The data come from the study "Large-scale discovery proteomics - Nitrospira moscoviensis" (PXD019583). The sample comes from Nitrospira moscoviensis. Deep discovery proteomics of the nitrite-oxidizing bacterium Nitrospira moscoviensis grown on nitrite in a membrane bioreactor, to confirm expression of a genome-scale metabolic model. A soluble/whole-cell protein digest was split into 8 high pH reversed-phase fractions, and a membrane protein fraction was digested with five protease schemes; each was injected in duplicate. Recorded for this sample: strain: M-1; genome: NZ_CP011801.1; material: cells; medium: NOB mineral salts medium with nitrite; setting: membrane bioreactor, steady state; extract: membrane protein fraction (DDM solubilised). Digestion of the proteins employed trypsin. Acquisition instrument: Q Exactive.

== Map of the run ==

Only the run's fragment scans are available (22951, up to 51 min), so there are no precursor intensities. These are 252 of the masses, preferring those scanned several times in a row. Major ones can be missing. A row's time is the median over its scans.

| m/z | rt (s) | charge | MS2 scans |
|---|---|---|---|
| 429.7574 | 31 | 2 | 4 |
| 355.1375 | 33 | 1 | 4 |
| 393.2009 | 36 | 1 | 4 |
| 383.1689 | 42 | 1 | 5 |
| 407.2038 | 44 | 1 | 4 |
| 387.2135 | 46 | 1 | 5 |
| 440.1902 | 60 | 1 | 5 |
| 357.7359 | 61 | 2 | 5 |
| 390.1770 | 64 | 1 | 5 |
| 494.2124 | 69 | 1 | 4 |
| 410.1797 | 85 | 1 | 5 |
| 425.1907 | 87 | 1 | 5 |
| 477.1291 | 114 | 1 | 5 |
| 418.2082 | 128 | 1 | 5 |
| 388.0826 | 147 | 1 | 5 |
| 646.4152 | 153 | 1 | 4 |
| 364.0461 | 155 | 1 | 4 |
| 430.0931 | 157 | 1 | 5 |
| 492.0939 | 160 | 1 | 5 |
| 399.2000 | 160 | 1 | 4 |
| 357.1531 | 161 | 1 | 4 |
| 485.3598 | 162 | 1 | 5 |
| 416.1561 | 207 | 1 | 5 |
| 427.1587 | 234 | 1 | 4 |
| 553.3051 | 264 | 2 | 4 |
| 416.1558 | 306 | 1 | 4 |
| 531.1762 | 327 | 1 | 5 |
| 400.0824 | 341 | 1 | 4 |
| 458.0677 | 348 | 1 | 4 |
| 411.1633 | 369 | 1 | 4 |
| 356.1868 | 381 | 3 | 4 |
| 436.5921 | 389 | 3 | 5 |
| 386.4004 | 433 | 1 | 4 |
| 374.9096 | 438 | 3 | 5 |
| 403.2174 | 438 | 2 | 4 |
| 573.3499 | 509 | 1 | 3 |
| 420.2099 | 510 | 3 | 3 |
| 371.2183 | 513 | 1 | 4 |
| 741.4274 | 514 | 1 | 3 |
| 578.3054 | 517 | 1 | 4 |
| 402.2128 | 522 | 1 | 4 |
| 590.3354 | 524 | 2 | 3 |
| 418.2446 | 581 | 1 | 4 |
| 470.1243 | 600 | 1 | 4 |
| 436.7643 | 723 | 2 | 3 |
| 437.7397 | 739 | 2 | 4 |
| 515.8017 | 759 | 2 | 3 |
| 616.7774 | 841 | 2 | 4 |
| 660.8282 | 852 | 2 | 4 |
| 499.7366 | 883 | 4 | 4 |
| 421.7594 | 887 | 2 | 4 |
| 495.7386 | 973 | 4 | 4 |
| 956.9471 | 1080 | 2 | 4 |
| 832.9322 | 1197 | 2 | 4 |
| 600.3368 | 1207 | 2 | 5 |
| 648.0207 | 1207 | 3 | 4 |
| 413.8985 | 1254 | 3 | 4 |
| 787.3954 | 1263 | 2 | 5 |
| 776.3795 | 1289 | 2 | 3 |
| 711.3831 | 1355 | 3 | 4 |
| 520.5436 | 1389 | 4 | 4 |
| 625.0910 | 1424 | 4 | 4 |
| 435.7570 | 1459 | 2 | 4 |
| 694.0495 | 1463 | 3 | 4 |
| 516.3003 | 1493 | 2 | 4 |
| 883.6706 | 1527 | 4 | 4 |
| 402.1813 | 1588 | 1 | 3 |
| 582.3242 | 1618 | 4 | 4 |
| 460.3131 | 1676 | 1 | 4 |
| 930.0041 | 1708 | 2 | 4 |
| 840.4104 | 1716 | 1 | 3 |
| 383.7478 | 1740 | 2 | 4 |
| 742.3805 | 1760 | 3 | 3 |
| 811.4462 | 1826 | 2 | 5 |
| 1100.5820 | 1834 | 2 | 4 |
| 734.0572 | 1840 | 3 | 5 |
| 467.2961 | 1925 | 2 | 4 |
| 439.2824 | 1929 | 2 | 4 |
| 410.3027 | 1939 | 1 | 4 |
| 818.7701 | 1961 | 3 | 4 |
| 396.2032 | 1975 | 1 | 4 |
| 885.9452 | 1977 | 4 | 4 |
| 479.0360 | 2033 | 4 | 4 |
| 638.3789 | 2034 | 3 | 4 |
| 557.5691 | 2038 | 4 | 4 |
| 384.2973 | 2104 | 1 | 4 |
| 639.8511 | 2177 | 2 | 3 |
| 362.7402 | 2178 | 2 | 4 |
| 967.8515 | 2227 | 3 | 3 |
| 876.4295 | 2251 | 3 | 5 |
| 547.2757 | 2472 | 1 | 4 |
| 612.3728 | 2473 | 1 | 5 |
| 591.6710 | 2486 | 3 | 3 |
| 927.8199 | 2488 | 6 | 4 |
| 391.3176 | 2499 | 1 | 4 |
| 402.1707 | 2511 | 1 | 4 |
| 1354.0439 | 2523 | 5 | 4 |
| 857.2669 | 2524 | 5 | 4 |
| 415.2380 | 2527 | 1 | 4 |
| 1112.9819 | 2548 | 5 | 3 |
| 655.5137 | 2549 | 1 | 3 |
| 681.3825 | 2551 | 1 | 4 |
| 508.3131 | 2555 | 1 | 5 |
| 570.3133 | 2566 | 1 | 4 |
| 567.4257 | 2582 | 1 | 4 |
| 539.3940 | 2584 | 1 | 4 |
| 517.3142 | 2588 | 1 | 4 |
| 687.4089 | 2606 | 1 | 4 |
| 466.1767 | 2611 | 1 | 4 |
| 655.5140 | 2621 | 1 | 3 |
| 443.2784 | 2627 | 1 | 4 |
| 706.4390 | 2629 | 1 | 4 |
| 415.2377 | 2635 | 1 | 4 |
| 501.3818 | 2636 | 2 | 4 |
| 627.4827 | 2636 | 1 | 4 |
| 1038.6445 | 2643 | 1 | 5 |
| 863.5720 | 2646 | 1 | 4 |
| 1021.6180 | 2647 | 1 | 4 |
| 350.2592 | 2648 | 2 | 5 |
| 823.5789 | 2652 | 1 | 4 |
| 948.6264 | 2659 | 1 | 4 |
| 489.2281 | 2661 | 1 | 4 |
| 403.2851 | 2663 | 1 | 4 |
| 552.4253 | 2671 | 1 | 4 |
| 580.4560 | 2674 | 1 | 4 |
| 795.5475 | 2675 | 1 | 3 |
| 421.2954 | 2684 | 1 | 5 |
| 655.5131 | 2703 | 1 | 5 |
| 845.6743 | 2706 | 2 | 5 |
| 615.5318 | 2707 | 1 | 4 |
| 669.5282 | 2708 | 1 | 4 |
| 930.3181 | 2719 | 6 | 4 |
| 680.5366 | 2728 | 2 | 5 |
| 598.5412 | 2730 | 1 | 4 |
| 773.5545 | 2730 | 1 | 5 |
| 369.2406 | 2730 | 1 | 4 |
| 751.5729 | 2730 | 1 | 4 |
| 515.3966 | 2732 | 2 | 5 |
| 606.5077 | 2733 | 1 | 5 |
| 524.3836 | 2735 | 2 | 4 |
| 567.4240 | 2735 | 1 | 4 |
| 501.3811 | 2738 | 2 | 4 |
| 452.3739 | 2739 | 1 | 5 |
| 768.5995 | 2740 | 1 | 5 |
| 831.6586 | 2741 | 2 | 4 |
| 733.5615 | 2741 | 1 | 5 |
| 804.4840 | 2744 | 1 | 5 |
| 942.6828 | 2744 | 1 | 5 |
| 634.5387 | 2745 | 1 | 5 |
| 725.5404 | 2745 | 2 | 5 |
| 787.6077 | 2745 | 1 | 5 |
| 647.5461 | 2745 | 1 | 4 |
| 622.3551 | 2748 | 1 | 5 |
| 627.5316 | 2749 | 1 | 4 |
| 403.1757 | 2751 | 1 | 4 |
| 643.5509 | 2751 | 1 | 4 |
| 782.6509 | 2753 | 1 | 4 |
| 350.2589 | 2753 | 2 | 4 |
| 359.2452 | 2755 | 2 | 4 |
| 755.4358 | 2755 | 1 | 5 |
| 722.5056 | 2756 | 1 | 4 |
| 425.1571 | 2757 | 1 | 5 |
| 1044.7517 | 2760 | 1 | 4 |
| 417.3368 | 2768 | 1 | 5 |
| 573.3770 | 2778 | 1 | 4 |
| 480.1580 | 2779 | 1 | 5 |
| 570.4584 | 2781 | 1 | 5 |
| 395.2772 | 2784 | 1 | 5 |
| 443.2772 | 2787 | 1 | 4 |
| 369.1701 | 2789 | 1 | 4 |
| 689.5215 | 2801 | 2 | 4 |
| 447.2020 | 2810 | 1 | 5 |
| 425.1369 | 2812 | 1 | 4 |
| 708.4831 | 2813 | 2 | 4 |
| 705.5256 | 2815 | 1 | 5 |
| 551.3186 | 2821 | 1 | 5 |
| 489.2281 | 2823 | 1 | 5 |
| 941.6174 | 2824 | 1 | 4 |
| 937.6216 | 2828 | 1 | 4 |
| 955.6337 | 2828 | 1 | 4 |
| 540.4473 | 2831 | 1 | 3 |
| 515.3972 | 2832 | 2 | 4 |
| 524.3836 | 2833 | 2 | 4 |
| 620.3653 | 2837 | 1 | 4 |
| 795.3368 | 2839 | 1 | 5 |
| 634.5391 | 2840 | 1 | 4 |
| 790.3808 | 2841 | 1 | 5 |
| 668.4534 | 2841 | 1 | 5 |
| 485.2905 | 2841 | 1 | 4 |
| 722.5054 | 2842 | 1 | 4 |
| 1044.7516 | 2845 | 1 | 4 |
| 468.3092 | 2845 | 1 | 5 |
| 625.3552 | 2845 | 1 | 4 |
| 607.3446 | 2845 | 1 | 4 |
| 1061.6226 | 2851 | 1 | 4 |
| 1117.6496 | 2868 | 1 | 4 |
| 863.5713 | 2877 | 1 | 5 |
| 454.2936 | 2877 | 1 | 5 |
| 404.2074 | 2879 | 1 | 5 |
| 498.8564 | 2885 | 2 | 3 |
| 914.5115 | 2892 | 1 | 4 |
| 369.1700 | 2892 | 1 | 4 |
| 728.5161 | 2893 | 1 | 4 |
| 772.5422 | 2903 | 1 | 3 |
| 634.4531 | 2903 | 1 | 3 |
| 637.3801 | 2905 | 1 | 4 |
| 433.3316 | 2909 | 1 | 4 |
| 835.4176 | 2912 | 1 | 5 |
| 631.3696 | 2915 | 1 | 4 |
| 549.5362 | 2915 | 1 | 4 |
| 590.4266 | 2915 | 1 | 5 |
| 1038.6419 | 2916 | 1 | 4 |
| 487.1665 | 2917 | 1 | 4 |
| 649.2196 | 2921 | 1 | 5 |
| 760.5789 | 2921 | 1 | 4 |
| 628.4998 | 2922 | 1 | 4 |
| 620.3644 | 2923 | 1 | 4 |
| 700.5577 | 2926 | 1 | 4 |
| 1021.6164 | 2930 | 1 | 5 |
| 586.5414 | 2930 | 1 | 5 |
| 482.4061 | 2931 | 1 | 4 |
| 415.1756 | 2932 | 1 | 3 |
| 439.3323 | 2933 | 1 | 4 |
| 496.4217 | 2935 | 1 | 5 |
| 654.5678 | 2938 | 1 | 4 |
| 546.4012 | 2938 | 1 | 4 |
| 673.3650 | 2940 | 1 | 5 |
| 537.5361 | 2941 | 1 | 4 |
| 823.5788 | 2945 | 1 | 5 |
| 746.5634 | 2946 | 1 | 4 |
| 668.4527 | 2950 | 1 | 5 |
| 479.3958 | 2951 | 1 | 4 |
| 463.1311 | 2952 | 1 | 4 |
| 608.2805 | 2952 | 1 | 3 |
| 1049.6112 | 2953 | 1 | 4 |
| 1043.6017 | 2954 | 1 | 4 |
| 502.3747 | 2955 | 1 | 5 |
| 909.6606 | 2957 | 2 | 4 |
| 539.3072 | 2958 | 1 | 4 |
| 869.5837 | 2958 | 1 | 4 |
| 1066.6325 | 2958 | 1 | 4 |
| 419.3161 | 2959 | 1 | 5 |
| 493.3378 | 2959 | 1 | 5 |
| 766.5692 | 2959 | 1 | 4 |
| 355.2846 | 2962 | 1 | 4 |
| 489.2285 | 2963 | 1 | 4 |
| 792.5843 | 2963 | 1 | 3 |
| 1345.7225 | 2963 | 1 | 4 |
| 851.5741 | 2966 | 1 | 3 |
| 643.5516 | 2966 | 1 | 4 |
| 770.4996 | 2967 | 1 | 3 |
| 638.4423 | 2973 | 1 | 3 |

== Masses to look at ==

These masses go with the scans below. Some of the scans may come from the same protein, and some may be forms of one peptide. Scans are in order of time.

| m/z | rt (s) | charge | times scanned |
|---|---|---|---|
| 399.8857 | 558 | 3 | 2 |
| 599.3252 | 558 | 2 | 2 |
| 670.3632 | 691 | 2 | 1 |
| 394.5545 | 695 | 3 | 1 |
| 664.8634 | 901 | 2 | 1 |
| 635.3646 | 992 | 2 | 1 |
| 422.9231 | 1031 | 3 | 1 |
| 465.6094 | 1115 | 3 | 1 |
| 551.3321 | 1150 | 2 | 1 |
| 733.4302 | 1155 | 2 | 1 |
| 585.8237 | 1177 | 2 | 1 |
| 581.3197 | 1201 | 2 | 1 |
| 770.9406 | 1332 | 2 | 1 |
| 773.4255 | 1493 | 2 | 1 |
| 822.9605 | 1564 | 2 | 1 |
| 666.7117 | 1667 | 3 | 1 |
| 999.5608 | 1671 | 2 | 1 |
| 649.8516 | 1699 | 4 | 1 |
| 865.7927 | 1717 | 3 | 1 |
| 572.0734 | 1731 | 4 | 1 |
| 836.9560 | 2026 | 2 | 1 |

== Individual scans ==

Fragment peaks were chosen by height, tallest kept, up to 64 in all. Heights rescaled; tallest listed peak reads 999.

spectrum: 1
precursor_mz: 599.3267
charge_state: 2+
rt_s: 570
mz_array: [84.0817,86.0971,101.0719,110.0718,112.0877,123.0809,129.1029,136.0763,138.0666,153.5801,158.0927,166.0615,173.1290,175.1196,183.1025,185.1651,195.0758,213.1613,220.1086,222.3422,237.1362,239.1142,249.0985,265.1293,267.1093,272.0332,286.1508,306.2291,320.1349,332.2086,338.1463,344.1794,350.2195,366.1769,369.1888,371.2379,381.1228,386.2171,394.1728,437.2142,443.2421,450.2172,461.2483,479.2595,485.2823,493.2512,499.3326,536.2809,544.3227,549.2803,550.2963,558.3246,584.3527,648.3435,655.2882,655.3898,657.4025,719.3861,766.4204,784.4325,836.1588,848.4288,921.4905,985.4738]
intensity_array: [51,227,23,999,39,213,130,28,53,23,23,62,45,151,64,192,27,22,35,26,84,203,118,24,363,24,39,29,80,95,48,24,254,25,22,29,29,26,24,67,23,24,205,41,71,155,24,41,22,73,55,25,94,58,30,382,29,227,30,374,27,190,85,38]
Identified fragments:
175.1196: y1 +R
450.2172: y3 +M(ox)Q
549.2803: y4 +V
648.3435: y5 +V
719.3861: y6 +A
848.4288: y7 +E
985.4738: y8 +H
493.2512: y8(2+)
213.1613: b2 +LV
350.2195: b3 +H
479.2595: b4 +E
550.2963: b5 +A
158.0927: y1-NH3
286.1508: y2-NH3
386.2171: y3-CH4SO
485.2823: y4-CH4SO
584.3527: y5-CH4SO
655.3898: y6-CH4SO
784.4325: y7-CH4SO
921.4905: y8-CH4SO
332.2086: b3-H2O
461.2483: b4-H2O
185.1651: a2
237.1362: internal VH
239.1142: internal HE-CO
249.0985: internal HE-H2O
267.1093: internal HE
320.1349: internal HEA-H2O
338.1463: internal HEA
366.1769: internal VHE
437.2142: internal VHEA
86.0971: immonium L/I
101.0719: immonium Q
110.0718: immonium H
112.0877: immonium R-NH3
Rank 1: LVHEAVVM(ox)QR (0.99)

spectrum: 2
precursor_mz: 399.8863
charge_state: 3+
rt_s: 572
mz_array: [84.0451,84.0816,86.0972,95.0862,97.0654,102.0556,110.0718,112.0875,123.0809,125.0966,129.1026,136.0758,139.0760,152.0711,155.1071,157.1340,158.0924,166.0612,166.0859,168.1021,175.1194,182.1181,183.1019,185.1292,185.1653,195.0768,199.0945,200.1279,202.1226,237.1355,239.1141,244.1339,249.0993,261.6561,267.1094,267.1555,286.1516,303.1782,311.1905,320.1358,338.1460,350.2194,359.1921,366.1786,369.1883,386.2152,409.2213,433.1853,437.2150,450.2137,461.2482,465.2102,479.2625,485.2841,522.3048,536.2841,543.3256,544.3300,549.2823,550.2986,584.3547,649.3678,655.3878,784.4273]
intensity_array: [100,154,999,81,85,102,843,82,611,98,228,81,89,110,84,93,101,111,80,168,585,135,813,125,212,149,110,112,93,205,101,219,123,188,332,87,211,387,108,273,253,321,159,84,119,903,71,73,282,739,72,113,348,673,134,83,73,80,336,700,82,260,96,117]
The same neutral mass as scan 1, in a different charge state and at about the same time. Recurring here: that scan's b3, b4, b5, y1, y3 and y4.
Identified fragments:
175.1194: y1 +R
303.1782: y2 +Q
450.2137: y3 +M(ox)
549.2823: y4 +V
350.2194: b3 +LVH
479.2625: b4 +E
550.2986: b5 +A
649.3678: b6 +V
158.0924: y1-NH3
286.1516: y2-NH3
386.2152: y3-CH4SO
433.1853: y3-NH3
485.2841: y4-CH4SO
584.3547: y5-CH4SO
655.3878: y6-CH4SO
784.4273: y7-CH4SO
461.2482: b4-H2O
185.1653: a2
522.3048: a5
237.1355: internal VH
239.1141: internal HE-CO
249.0993: internal HE-H2O
267.1094: internal HE
320.1358: internal HEA-H2O
338.1460: internal HEA
366.1786: internal VHE
437.2150: internal VHEA
84.0451: immonium E-H2O
86.0972: immonium L/I
102.0556: immonium E
110.0718: immonium H
112.0875: immonium R-NH3
Rank 1: LVHEAVVM(ox)QR (0.99)

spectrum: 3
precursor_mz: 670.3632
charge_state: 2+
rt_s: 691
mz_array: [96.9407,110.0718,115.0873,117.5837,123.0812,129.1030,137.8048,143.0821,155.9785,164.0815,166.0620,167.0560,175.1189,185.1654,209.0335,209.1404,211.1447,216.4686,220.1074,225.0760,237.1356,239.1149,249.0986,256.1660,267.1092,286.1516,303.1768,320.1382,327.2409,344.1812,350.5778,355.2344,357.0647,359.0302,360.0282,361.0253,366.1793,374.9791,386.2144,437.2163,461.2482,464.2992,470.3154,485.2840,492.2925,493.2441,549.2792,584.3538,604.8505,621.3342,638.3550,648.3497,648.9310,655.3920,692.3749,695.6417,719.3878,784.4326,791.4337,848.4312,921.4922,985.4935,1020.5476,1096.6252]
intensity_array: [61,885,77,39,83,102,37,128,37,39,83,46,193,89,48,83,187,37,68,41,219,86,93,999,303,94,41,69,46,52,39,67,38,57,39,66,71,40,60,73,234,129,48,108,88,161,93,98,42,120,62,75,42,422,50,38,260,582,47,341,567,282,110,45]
Compared with scan 1, the neutral mass is about 142.07 Da heavier. Recurring here: scan 1's y1, y4, y5, y6, y7, y8 and y8(2+). Shifted by that mass: scan 1's b2 to 355.2344 (b4 here), b3 to 492.2925 (b5 here), b4 to 621.3342 (b6 here), b5 to 692.3749 (b7 here).
Identified fragments:
175.1189: y1 +R
303.1768: y2 +Q
549.2792: y4 +VM(ox)
648.3497: y5 +V
719.3878: y6 +A
848.4312: y7 +E
985.4935: y8 +H
493.2441: y8(2+)
143.0821: b2 +AA
256.1660: b3 +L
355.2344: b4 +V
492.2925: b5 +H
621.3342: b6 +E
692.3749: b7 +A
791.4337: b8 +V
286.1516: y2-NH3
386.2144: y3-CH4SO
485.2840: y4-CH4SO
584.3538: y5-CH4SO
655.3920: y6-CH4SO
784.4326: y7-CH4SO
921.4922: y8-CH4SO
461.2482: y8-CH4SO(2+)
115.0873: a2
327.2409: a4
464.2992: a5
209.1404: internal VH-CO
237.1356: internal VH
239.1149: internal HE-CO
249.0986: internal HE-H2O
267.1092: internal HE
366.1793: internal VHE
437.2163: internal VHEA
110.0718: immonium H
Rank 1: AALVHEAVVM(ox)QR (0.99)

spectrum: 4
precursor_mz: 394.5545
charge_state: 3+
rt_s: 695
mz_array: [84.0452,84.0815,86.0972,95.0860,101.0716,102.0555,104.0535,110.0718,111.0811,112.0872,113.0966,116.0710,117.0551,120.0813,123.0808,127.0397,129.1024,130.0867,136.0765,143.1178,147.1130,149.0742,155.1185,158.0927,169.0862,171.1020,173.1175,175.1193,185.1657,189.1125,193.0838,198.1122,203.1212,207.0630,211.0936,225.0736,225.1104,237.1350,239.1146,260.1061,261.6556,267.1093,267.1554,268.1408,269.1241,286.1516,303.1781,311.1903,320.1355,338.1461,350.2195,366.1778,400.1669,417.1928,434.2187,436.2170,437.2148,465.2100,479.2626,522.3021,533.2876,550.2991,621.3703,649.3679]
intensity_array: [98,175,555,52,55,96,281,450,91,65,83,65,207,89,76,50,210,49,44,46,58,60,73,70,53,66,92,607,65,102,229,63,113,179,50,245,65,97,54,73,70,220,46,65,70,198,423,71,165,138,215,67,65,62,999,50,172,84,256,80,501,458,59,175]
Compared with scan 2, this peptide measures about 16.00 Da lighter. Recurring here: that scan's b3, b4, b5, b6, y1 and y2. Moved by the same mass: scan 2's y3 to 434.2187, y4 to 533.2876.
Identified fragments:
175.1193: y1 +R
303.1781: y2 +Q
434.2187: y3 +M
533.2876: y4 +V
350.2195: b3 +LVH
479.2626: b4 +E
550.2991: b5 +A
649.3679: b6 +V
158.0927: y1-NH3
286.1516: y2-NH3
417.1928: y3-NH3
185.1657: a2
522.3021: a5
621.3703: a6
237.1350: internal VH
239.1146: internal HE-CO
260.1061: internal MQ
267.1093: internal HE
320.1355: internal HEA-H2O
338.1461: internal HEA
366.1778: internal VHE
437.2148: internal VHEA
84.0452: immonium E-H2O
86.0972: immonium L/I
101.0716: immonium Q
102.0555: immonium E
104.0535: immonium M
110.0718: immonium H
112.0872: immonium R-NH3
Rank 1: LVHEAVVMQR (0.99)

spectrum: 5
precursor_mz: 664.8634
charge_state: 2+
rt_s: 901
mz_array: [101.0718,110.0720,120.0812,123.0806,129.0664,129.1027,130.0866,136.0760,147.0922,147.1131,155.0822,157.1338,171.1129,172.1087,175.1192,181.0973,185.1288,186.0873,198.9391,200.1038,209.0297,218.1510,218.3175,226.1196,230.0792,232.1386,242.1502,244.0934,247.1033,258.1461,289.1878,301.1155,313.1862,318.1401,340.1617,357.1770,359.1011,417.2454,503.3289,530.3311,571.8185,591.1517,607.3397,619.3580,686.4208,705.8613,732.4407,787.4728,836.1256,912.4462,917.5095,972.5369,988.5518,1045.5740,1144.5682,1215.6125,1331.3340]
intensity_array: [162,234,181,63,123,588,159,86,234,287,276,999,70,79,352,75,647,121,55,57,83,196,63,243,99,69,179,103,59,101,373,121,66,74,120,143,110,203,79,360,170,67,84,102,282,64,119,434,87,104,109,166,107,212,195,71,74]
Identified fragments:
147.1131: y1 +K
218.1510: y2 +A
289.1878: y3 +A
417.2454: y4 +Q
530.3311: y5 +L
686.4208: y7 +GV
787.4728: y8 +T
185.1288: b2 +IA
242.1502: b3 +G
357.1770: b4 +D
129.1027: y1-H2O
130.0866: y1-NH3
157.1338: a2
129.0664: internal AG
172.1087: internal QA-CO
186.0873: internal GQ
200.1038: internal QA
230.0792: internal GDG
244.0934: internal AGD
258.1461: internal TGV
301.1155: internal DGQ
313.1862: internal LQA
101.0718: immonium Q
Rank 1: IAGDGQTGVLQAAK (0.99)

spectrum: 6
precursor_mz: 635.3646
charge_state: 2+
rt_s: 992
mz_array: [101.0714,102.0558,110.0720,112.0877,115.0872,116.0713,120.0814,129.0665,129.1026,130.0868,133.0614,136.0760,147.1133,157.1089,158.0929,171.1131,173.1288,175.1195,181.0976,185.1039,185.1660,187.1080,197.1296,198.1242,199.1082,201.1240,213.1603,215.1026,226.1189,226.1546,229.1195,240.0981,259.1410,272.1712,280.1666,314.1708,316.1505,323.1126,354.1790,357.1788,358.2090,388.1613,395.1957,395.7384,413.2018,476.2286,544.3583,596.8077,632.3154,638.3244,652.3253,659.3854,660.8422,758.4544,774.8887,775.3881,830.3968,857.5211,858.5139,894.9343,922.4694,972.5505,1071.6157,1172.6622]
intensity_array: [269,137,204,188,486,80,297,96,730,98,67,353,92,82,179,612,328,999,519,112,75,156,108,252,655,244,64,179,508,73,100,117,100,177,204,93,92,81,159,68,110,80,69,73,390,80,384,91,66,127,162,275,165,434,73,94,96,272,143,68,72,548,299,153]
Identified fragments:
175.1195: y1 +R
544.3583: y4 +LQK
659.3854: y5 +D
758.4544: y6 +V
857.5211: y7 +V
972.5505: y8 +D
1071.6157: y9 +V
1172.6622: y10 +T
199.1082: b2 +PT
413.2018: b4 +VD
157.1089: y1-H2O
158.0929: y1-NH3
181.0976: b2-H2O
280.1666: b3-H2O
395.1957: b4-H2O
171.1131: a2
173.1288: internal TV-CO
187.1080: internal VD-CO
201.1240: internal TV
215.1026: internal VD
229.1195: internal DL
314.1708: internal VDV
316.1505: internal TVD
357.1788: internal DLQ
101.0714: immonium Q
112.0877: immonium R-NH3
Rank 1: PTVDVVDLQKR (0.99)

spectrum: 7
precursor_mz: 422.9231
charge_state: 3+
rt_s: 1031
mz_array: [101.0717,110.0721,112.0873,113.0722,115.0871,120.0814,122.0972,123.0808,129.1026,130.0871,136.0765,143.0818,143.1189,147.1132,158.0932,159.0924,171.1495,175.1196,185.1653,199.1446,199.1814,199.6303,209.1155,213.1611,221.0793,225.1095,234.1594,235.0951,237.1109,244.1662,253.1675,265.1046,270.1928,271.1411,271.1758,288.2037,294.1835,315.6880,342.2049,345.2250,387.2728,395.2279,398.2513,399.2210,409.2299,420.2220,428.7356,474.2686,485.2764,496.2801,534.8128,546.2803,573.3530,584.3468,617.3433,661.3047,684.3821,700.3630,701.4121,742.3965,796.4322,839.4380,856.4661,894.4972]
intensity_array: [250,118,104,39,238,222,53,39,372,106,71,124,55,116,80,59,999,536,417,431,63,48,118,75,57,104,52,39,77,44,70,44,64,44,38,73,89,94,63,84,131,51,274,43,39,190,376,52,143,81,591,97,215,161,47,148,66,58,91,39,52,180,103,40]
Identified fragments:
175.1196: y1 +R
345.2250: y3 +LG
474.2686: y4 +E
315.6880: y5(2+) +R
856.4661: y7 +PE
428.7356: y7(2+)
485.2764: y8(2+) +I
534.8128: y9(2+) +V
584.3468: y10(2+) +V
199.1446: b2 +VV
158.0932: y1-NH3
839.4380: y7-NH3
420.2220: y7-NH3(2+)
171.1495: a2
185.1653: internal VI-CO
213.1611: internal VI
112.0873: immonium R-NH3
Rank 1: VVVIPERELGR (0.95) / VVVIPEREGLR (0.05)
These differ by one swap of neighbours.

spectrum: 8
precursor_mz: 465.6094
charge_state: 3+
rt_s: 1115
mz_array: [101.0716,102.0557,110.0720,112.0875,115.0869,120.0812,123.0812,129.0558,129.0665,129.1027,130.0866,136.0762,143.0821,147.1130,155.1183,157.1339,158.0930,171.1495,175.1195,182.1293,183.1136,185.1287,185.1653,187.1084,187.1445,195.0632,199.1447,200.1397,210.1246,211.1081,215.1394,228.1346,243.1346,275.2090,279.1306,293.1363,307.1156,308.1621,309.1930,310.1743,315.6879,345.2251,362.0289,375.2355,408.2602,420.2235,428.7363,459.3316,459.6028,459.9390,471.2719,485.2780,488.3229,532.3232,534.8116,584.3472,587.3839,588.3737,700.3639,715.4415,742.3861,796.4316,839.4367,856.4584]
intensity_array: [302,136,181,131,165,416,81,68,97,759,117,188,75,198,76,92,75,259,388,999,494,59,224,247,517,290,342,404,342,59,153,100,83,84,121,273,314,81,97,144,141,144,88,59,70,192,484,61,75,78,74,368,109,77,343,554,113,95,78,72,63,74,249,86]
Relative to scan 7, this peptide measures about 128.06 Da heavier. Recurring here: scan 7's y1, y3, y5(2+), y7, y7(2+), y8(2+), y9(2+) and y10(2+).
Identified fragments:
175.1195: y1 +R
345.2251: y3 +LG
315.6879: y5(2+) +RE
856.4584: y7 +PE
428.7363: y7(2+)
485.2780: y8(2+) +I
534.8116: y9(2+) +V
584.3472: y10(2+) +V
228.1346: b2 +QV
158.0930: y1-NH3
742.3861: y6-NH3
839.4367: y7-NH3
420.2235: y7-NH3(2+)
210.1246: b2-H2O
211.1081: b2-NH3
309.1930: b3-H2O
310.1743: b3-NH3
408.2602: b4-H2O
101.0716: a1
200.1397: a2
459.6028: prec-H2O(3+)
102.0557: immonium E
112.0875: immonium R-NH3
459.9390: prec-H2O(3+)+i
Rank 1: QVVVIPERELGR (0.99)

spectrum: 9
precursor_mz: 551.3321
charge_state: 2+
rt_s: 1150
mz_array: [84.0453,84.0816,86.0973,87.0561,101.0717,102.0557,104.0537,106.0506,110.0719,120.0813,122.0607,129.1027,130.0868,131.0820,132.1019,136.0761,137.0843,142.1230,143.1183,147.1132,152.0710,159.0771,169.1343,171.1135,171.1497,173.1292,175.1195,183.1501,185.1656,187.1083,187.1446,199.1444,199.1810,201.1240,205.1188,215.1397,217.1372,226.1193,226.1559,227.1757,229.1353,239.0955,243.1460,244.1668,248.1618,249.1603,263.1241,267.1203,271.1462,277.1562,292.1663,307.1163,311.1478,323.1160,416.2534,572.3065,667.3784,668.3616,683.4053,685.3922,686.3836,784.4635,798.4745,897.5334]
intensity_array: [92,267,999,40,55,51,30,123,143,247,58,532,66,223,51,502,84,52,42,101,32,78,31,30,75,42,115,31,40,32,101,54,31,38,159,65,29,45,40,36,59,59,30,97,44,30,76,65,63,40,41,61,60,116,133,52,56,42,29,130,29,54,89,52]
Identified fragments:
106.0506: y1 +S
205.1188: y2 +V
215.1397: b2 +LT
572.3065: b5 +DNK
685.3922: b6 +L
798.4745: b7 +I
187.1083: y2-H2O
667.3784: b6-H2O
668.3616: b6-NH3
187.1446: a2
84.0816: immonium K-NH3
86.0973: immonium L/I
87.0561: immonium N
Rank 1: LTDNKLIVVS (0.85)

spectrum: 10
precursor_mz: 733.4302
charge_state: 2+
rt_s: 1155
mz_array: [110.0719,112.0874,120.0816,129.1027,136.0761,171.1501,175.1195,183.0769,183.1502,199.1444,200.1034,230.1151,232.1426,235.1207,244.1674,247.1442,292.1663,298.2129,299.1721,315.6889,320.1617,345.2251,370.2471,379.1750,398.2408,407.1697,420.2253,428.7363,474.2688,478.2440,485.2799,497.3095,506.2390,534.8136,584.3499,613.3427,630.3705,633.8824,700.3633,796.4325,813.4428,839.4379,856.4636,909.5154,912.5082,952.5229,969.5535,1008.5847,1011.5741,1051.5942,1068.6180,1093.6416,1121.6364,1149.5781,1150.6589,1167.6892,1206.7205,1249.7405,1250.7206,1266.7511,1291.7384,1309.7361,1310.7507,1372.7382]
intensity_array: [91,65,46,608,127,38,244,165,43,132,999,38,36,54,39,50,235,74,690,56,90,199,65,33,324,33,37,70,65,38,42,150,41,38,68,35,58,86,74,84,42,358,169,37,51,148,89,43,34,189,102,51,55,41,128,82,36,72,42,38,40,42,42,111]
Relative to scan 8, this peptide measures about 71.04 Da heavier. The peaks in common include scan 8's y1, y3, y7, y7(2+), y8(2+), y9(2+) and y10(2+). Moved by the same mass: scan 8's b2 to 299.1721 (b3 here).
Identified fragments:
175.1195: y1 +R
232.1426: y2 +G
345.2251: y3 +L
474.2688: y4 +E
630.3705: y5 +R
856.4636: y7 +PE
428.7363: y7(2+)
969.5535: y8 +I
485.2799: y8(2+)
1068.6180: y9 +V
534.8136: y9(2+)
1167.6892: y10 +V
584.3499: y10(2+)
1266.7511: y11 +V
633.8824: y11(2+)
200.1034: b2 +AQ
299.1721: b3 +V
398.2408: b4 +V
497.3095: b5 +V
1121.6364: b10
1291.7384: b12 +LG
613.3427: y5-NH3
839.4379: y7-NH3
420.2253: y7-NH3(2+)
952.5229: y8-NH3
1051.5942: y9-NH3
1150.6589: y10-NH3
1249.7405: y11-NH3
183.0769: b2-NH3
370.2471: a4
1093.6416: a10
171.1501: internal VV-CO
199.1444: internal VV
298.2129: internal VVV
112.0874: immonium R-NH3
Rank 1: AQVVVIPERELGR (0.99)

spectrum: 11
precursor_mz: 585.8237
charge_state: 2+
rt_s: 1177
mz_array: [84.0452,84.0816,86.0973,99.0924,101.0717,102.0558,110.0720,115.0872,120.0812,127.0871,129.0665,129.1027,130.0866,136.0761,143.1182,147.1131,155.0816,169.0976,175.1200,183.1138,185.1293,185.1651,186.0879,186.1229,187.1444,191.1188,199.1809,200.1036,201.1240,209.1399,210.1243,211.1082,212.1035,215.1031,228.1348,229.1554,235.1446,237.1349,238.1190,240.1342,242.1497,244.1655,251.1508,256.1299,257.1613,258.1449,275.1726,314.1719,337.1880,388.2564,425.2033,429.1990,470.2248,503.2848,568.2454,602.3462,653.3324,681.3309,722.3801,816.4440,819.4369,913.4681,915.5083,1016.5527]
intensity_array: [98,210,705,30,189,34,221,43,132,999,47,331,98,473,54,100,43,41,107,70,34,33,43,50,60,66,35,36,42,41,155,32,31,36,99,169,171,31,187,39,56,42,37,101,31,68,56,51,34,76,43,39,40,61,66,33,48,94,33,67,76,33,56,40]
Identified fragments:
147.1131: y1 +K
275.1726: y2 +Q
388.2564: y3 +L
503.2848: y4 +D
602.3462: y5 +V
816.4440: y7 +DV
915.5083: y8 +V
1016.5527: y9 +T
155.0816: b1 +(cam)-P
256.1299: b2 +T
470.2248: b4 +VD
129.1027: y1-H2O
130.0866: y1-NH3
257.1613: y2-H2O
258.1449: y2-NH3
238.1190: b2-H2O
337.1880: b3-H2O
127.0871: a1
228.1348: a2
183.1138: internal TV-H2O
201.1240: internal TV
215.1031: internal VD
242.1497: internal LQ
314.1719: internal VDV
429.1990: internal DVVD
84.0452: immonium Q-NH3
84.0816: immonium K-NH3
86.0973: immonium L/I
101.0717: immonium Q
Rank 1: (cam)-PTVDVVDLQK (0.90)

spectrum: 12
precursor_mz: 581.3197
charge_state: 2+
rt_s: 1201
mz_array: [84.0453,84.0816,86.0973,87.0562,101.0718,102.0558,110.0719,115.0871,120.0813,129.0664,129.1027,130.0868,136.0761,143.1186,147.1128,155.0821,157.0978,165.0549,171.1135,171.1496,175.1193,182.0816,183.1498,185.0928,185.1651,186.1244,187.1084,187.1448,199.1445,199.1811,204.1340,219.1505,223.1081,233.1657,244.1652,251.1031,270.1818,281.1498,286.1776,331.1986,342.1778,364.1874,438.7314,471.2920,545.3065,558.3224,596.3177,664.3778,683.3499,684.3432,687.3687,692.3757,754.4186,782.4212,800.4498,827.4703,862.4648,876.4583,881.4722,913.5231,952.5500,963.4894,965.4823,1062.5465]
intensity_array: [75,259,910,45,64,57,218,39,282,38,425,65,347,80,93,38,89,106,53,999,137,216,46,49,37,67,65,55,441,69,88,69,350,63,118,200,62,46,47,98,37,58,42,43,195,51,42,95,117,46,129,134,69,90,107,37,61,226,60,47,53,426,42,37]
Identified fragments:
182.0816: y1 +Y
281.1498: y2 +V
664.3778: y5 +RLN
876.4583: y7 +PD
438.7314: y7(2+)
963.4894: y8 +S
1062.5465: y9 +V
199.1445: b2 +VV
286.1776: b3 +S
171.1496: a2
157.0978: internal SP-CO
185.0928: internal SP
187.1084: internal VS
596.3177: internal PDRLN
86.0973: immonium L/I
87.0562: immonium N
136.0761: immonium Y
Rank 1: VVSPDRLNVY (0.99)

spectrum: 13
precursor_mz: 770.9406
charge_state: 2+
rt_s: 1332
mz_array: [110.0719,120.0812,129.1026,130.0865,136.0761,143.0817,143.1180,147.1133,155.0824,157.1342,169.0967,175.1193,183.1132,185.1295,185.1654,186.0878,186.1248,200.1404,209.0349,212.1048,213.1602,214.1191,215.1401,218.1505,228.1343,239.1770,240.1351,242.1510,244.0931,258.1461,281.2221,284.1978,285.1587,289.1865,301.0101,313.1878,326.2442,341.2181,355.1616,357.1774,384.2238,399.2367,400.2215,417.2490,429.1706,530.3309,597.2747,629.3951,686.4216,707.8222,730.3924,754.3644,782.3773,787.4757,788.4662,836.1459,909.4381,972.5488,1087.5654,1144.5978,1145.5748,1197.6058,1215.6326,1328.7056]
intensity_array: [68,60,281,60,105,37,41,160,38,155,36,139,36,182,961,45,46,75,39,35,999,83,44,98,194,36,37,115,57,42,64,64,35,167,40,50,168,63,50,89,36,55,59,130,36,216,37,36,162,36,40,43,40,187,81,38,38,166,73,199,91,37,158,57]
Relative to scan 5, this peptide measures about 212.15 Da heavier. The peaks in common include that scan's y1, y2, y3, y4, y5, y7 and y8.
Identified fragments:
147.1133: y1 +K
218.1505: y2 +A
289.1865: y3 +A
417.2490: y4 +Q
530.3309: y5 +L
629.3951: y6 +V
686.4216: y7 +G
787.4757: y8 +T
972.5488: y10 +GQ
1144.5978: y12 +GD
1215.6326: y13 +A
213.1602: b2 +LV
326.2442: b3 +I
129.1026: y1-H2O
130.0865: y1-NH3
200.1404: y2-H2O
399.2367: y4-H2O
400.2215: y4-NH3
185.1654: a2
143.0817: internal AA
157.1342: internal IA-CO
185.1295: internal IA
186.0878: internal GQ
240.1351: internal TGV-H2O
242.1510: internal LQ
244.0931: internal AGD
258.1461: internal TGV
284.1978: internal VIA
313.1878: internal LQA
341.2181: internal VLQ
357.1774: internal IAGD
384.2238: internal LQAA
Rank 1: LVIAGDGQTGVLQAAK (0.99)

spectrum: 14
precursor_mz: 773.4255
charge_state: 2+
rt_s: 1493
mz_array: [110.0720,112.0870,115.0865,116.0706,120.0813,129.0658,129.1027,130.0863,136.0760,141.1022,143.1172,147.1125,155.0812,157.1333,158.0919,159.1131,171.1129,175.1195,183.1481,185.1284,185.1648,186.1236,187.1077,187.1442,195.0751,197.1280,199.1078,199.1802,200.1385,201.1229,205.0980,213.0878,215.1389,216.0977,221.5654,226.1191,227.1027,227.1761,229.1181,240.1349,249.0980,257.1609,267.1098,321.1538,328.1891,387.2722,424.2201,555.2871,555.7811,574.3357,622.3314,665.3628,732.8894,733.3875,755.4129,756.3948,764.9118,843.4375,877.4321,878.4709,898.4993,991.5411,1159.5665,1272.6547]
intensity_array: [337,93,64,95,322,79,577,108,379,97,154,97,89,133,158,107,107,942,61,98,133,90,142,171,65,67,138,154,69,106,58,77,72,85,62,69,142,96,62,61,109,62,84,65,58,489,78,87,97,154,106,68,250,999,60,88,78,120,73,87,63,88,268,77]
Identified fragments:
175.1195: y1 +R
387.2722: y3 +IV
665.3628: y5 +YD
878.4709: y7 +NV
991.5411: y8 +L
574.3357: y9(2+) +R
187.1077: b2 +VS
555.2871: b5 +PDR
1159.5665: b10
1272.6547: b11 +I
158.0919: y1-NH3
257.1609: y2-NH3
159.1131: a2
764.9118: prec-NH3(2+)
328.1891: internal DIV
112.0870: immonium R-NH3
136.0760: immonium Y
Rank 1: VSPDRLNVYDIVR (0.99)

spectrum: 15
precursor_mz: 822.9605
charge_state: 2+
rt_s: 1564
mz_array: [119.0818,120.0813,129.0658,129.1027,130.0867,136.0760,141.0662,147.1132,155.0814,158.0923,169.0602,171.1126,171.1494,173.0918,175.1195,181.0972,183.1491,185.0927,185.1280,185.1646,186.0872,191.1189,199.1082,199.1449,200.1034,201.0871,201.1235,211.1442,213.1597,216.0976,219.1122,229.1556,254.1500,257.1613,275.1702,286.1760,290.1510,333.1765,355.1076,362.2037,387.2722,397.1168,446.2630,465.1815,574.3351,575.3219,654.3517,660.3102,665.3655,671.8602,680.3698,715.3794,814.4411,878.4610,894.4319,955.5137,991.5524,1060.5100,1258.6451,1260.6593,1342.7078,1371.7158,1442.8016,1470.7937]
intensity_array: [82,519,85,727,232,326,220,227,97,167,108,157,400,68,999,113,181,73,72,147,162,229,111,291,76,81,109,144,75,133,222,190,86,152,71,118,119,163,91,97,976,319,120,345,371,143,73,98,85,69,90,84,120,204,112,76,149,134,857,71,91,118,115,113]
Compared with scan 14, the neutral mass is about 99.07 Da heavier. Shared peaks include scan 14's y1, y3, y5, y7, y8 and y9(2+). Shifted by that mass: scan 14's b2 to 286.1760 (b3 here), b5 to 654.3517 (b6 here), b10 to 1258.6451 (b11 here), b11 to 1371.7158 (b12 here).
Identified fragments:
175.1195: y1 +R
387.2722: y3 +IV
665.3655: y5 +YD
878.4610: y7 +NV
991.5524: y8 +L
574.3351: y9(2+) +R
680.3698: y11(2+) +PD
199.1449: b2 +VV
286.1760: b3 +S
654.3517: b6 +PDR
1258.6451: b11
1371.7158: b12 +I
1470.7937: b13 +V
158.0923: y1-NH3
257.1613: y2-NH3
1342.7078: y11-NH3
671.8602: y11-NH3(2+)
715.3794: y12-NH3(2+)
171.1494: a2
1442.8016: a13
814.4411: prec-NH3(2+)
185.0927: internal SP
185.1646: internal IV-CO
213.1597: internal IV
136.0760: immonium Y
Rank 1: VVSPDRLNVYDIVR (0.99)

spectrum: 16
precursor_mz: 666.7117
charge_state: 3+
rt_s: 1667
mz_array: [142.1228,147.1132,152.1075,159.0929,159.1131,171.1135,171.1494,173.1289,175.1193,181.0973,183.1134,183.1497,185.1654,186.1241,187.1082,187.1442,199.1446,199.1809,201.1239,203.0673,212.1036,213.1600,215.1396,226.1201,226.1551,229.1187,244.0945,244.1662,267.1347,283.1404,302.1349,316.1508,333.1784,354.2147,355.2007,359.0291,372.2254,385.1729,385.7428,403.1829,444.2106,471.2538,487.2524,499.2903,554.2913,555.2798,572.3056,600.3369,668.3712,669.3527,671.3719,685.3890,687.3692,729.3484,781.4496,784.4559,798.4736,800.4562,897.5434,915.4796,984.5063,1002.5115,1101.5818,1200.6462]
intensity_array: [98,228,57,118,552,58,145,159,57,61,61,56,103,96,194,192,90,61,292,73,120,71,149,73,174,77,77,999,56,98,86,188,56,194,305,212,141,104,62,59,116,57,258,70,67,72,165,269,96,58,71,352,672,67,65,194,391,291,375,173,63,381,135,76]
Against scan 9, this peptide measures about 896.46 Da heavier. Recurring here: scan 9's b2, b5, b6 and b7. Shifted by that mass: scan 9's y1 to 1002.5115 (y9 here), y2 to 1101.5818 (y10 here).
Identified fragments:
147.1132: y1 +K
244.1662: y2 +P
372.2254: y3 +Q
487.2524: y4 +D
600.3369: y5 +L
687.3692: y6 +S
800.4562: y7 +L
915.4796: y8 +D
1002.5115: y9 +S
1101.5818: y10 +V
1200.6462: y11 +V
215.1396: b2 +LT
444.2106: b4 +DN
572.3056: b5 +K
685.3890: b6 +L
798.4736: b7 +I
897.5434: b8 +V
226.1551: y2-H2O
354.2147: y3-H2O
355.2007: y3-NH3
669.3527: y6-H2O
984.5063: y9-H2O
554.2913: b5-H2O
555.2798: b5-NH3
781.4496: b7-NH3
187.1442: a2
159.1131: internal VS-CO
171.1494: internal VV-CO
173.1289: internal LS-CO
183.1134: internal LS-H2O
185.1654: internal IV-CO
187.1082: internal VS
199.1446: internal VV
201.1239: internal LS
203.0673: internal SD
213.1600: internal IV
226.1201: internal QP
229.1187: internal DL
244.0945: internal DQ
302.1349: internal VSD
316.1508: internal SDL
403.1829: internal SDLS
471.2538: internal DNKL
Rank 1: LTDNKLIVVSDLSLDQPK (0.99)

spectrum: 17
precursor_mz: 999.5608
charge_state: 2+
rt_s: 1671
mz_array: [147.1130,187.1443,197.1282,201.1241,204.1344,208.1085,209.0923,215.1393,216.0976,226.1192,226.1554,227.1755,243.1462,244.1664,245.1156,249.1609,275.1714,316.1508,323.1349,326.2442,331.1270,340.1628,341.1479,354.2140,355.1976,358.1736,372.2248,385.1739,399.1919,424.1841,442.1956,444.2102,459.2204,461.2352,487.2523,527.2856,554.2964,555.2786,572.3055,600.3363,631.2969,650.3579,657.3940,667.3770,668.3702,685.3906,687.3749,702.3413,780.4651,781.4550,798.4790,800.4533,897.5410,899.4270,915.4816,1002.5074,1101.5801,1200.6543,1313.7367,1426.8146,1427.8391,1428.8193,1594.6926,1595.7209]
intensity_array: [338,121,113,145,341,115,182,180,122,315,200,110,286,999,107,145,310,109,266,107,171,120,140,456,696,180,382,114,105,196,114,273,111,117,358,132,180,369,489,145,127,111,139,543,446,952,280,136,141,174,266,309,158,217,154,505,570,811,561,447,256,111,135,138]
The same neutral mass as scan 16, at another charge and at about the same time. Shared peaks include that scan's y4, y5, y6, y7, y8, y9, y10 and y11.
Identified fragments:
147.1130: y1 +K
244.1664: y2 +P
372.2248: y3 +Q
487.2523: y4 +D
600.3363: y5 +L
687.3749: y6 +S
800.4533: y7 +L
915.4816: y8 +D
1002.5074: y9 +S
1101.5801: y10 +V
1200.6543: y11 +V
1313.7367: y12 +I
1426.8146: y13 +L
215.1393: b2 +LT
444.2102: b4 +DN
572.3055: b5 +K
685.3906: b6 +L
798.4790: b7 +I
897.5410: b8 +V
226.1554: y2-H2O
354.2140: y3-H2O
355.1976: y3-NH3
197.1282: b2-H2O
554.2964: b5-H2O
555.2786: b5-NH3
667.3770: b6-H2O
780.4651: b7-H2O
781.4550: b7-NH3
187.1443: a2
657.3940: a6
201.1241: internal LS
226.1192: internal QP
227.1755: internal LI
243.1462: internal NK
316.1508: internal SDL
326.2442: internal LIV
331.1270: internal TDN
341.1479: internal DQP
358.1736: internal DNK
459.2204: internal TDNK
Rank 1: LTDNKLIVVSDLSLDQPK (0.99)

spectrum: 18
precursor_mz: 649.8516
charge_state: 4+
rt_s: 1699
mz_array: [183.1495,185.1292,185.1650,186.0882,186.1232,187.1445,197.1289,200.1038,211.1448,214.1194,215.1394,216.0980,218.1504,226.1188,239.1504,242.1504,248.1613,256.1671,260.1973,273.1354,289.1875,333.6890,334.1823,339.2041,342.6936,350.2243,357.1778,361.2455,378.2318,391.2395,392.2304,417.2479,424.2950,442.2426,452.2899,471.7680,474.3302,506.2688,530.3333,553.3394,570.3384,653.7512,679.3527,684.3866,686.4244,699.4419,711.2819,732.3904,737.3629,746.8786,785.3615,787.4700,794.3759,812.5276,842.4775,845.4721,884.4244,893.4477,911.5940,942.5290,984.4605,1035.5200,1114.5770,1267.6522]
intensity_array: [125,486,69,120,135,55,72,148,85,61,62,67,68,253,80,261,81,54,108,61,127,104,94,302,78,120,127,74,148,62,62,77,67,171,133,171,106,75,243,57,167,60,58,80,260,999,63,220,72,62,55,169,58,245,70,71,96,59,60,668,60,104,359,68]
Identified fragments:
218.1504: y2 +AK
289.1875: y3 +A
417.2479: y4 +Q
530.3333: y5 +L
686.4244: y7 +GV
787.4700: y8 +T
185.1292: b2 +AL
256.1671: b3 +A
984.4605: b10
1267.6522: b13 +ALV
Rank 1: ALAQFSGGDHALVIAGDGQTGVLQAAK picked at isotope +1 (0.90)

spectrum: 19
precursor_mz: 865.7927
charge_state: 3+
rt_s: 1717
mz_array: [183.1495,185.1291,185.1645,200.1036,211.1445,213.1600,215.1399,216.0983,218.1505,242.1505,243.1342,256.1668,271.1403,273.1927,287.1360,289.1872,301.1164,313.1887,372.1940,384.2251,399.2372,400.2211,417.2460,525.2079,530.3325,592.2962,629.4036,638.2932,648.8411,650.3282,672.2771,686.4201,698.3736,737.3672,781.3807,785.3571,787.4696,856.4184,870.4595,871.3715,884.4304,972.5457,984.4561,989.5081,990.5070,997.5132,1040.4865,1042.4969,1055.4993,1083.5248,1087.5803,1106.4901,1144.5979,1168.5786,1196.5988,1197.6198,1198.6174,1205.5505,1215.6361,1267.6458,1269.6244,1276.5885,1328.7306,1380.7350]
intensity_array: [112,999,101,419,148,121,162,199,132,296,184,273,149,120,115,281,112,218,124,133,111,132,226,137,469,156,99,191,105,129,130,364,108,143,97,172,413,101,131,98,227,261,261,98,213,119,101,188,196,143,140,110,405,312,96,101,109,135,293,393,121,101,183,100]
Against scan 13, this peptide measures about 1054.49 Da heavier. The peaks in common include that scan's y4, y5, y6, y7, y8, y10, y12 and y13. Moved by the same mass: that scan's b2 to 1267.6458 (b13 here), b3 to 1380.7350 (b14 here).
Identified fragments:
218.1505: y2 +AK
289.1872: y3 +A
417.2460: y4 +Q
530.3325: y5 +L
629.4036: y6 +V
686.4201: y7 +G
787.4696: y8 +T
972.5457: y10 +GQ
1087.5803: y11 +D
1144.5979: y12 +G
1215.6361: y13 +A
1328.7306: y14 +I
185.1291: b2 +AL
256.1668: b3 +A
384.2251: b4 +Q
984.4561: b10
1055.4993: b11 +A
1168.5786: b12 +L
1267.6458: b13 +V
1380.7350: b14 +I
399.2372: y4-H2O
400.2211: y4-NH3
1197.6198: y13-H2O
1198.6174: y13-NH3
185.1645: internal LV-CO
200.1036: internal AQ
213.1600: internal LV
242.1505: internal LQ
271.1403: internal QAA
287.1360: internal GQT
301.1164: internal DGQ
313.1887: internal LAQ
Rank 1: ALAQFSGGDHALVIAGDGQTGVLQAAK (0.99)

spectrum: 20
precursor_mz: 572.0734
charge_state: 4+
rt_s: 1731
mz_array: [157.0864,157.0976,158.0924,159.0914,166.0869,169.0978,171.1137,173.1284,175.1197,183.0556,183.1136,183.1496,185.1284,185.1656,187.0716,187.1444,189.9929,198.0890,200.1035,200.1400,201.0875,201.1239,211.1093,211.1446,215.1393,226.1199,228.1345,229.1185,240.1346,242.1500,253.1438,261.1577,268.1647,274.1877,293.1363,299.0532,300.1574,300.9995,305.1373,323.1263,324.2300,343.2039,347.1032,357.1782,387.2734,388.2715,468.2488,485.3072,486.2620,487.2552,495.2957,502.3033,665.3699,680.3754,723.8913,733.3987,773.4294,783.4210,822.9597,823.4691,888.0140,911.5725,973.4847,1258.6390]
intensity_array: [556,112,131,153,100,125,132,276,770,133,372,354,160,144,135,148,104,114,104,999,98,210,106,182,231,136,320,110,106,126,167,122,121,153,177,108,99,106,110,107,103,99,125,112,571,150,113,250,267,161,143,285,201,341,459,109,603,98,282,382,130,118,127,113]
Relative to scan 15, this peptide measures about 640.36 Da heavier. Shared peaks include scan 15's y1, y3, y5 and y11(2+).
Identified fragments:
175.1197: y1 +R
274.1877: y2 +V
387.2734: y3 +I
502.3033: y4 +D
665.3699: y5 +Y
680.3754: y11(2+)
723.8913: y12(2+) +S
773.4294: y13(2+) +V
822.9597: y14(2+) +V
228.1345: b2 +NL
357.1782: b3 +E
158.0924: y1-NH3
211.1093: b2-NH3
200.1400: a2
300.1574: internal LEG
Rank 1: NLEGVKVVSPDRLNVYDIVR (0.99)

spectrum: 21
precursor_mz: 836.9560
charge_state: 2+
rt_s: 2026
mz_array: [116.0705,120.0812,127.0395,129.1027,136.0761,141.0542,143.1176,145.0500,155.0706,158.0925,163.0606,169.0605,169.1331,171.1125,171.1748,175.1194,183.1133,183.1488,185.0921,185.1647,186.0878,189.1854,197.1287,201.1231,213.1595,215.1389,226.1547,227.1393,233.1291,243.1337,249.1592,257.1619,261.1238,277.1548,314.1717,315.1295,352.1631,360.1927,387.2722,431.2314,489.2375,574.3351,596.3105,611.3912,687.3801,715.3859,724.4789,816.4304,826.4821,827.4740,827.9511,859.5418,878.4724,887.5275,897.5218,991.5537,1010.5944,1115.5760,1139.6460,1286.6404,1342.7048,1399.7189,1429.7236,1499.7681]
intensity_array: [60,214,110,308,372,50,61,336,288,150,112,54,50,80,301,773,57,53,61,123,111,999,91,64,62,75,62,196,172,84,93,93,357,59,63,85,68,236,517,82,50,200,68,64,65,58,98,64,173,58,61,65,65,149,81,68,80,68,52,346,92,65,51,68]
Compared with scan 15, this peptide measures about 27.99 Da heavier. The peaks in common include scan 15's y1, y3, y7, y8 and y9(2+). Shifted by that mass: scan 15's b2 to 227.1393, b3 to 314.1717, b11 to 1286.6404, b12 to 1399.7189.
Identified fragments:
175.1194: y1 +R
387.2722: y3 +IV
878.4724: y7
991.5537: y8 +L
574.3351: y9(2+) +R
227.1393: b2 +(fo)-VV
314.1717: b3 +S
1286.6404: b11
1399.7189: b12 +I
158.0925: y1-NH3
257.1619: y2-NH3
431.2314: y7-NH3(2+)
1342.7048: y11-NH3
827.9511: prec-H2O(2+)
136.0761: immonium Y
Rank 1: (fo)-VVSPDRLNVYDIVR (0.85)

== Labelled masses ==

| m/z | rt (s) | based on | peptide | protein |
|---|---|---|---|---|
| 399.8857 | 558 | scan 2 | LVHEAVVM(ox)QR | rplD |
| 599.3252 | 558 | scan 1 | LVHEAVVM(ox)QR | rplD |
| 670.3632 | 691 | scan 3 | AALVHEAVVM(ox)QR | rplD |
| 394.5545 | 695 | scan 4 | LVHEAVVMQR | rplD |
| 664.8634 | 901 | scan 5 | IAGDGQTGVLQAAK | rplD |
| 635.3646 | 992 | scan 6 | PTVDVVDLQKR | rplD |
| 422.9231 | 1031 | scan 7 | VVVIPERELGR | rplD |
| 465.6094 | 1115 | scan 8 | QVVVIPERELGR | rplD |
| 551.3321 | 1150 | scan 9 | LTDNKLIVVS | rplD |
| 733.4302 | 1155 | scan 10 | AQVVVIPERELGR | rplD |
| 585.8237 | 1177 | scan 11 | (cam)-PTVDVVDLQK | rplD |
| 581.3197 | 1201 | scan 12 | VVSPDRLNVY | rplD |
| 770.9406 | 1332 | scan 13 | LVIAGDGQTGVLQAAK | rplD |
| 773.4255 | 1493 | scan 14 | VSPDRLNVYDIVR | rplD |
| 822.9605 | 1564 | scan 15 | VVSPDRLNVYDIVR | rplD |
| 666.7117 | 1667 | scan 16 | LTDNKLIVVSDLSLDQPK | rplD |
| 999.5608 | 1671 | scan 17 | LTDNKLIVVSDLSLDQPK | rplD |
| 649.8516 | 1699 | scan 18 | ALAQFSGGDHALVIAGDGQTGVLQAAK picked at isotope +1 | rplD |
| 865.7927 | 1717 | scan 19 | ALAQFSGGDHALVIAGDGQTGVLQAAK | rplD |
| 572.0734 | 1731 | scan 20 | NLEGVKVVSPDRLNVYDIVR | rplD |
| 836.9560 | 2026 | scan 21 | (fo)-VVSPDRLNVYDIVR | rplD |

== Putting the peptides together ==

- Scans 1, 2, 3, 4, 5, 6, 7, 8, 9, 10, 11, 12, 13, 14, 15, 16, 17, 18, 19, 20 and 21: 16 peptides of Large ribosomal subunit protein uL4 (rplD, A0A0K2G9L7). These scans cover residues 2-12, 30-41, 118-135 and 142-201 of its 207 residues.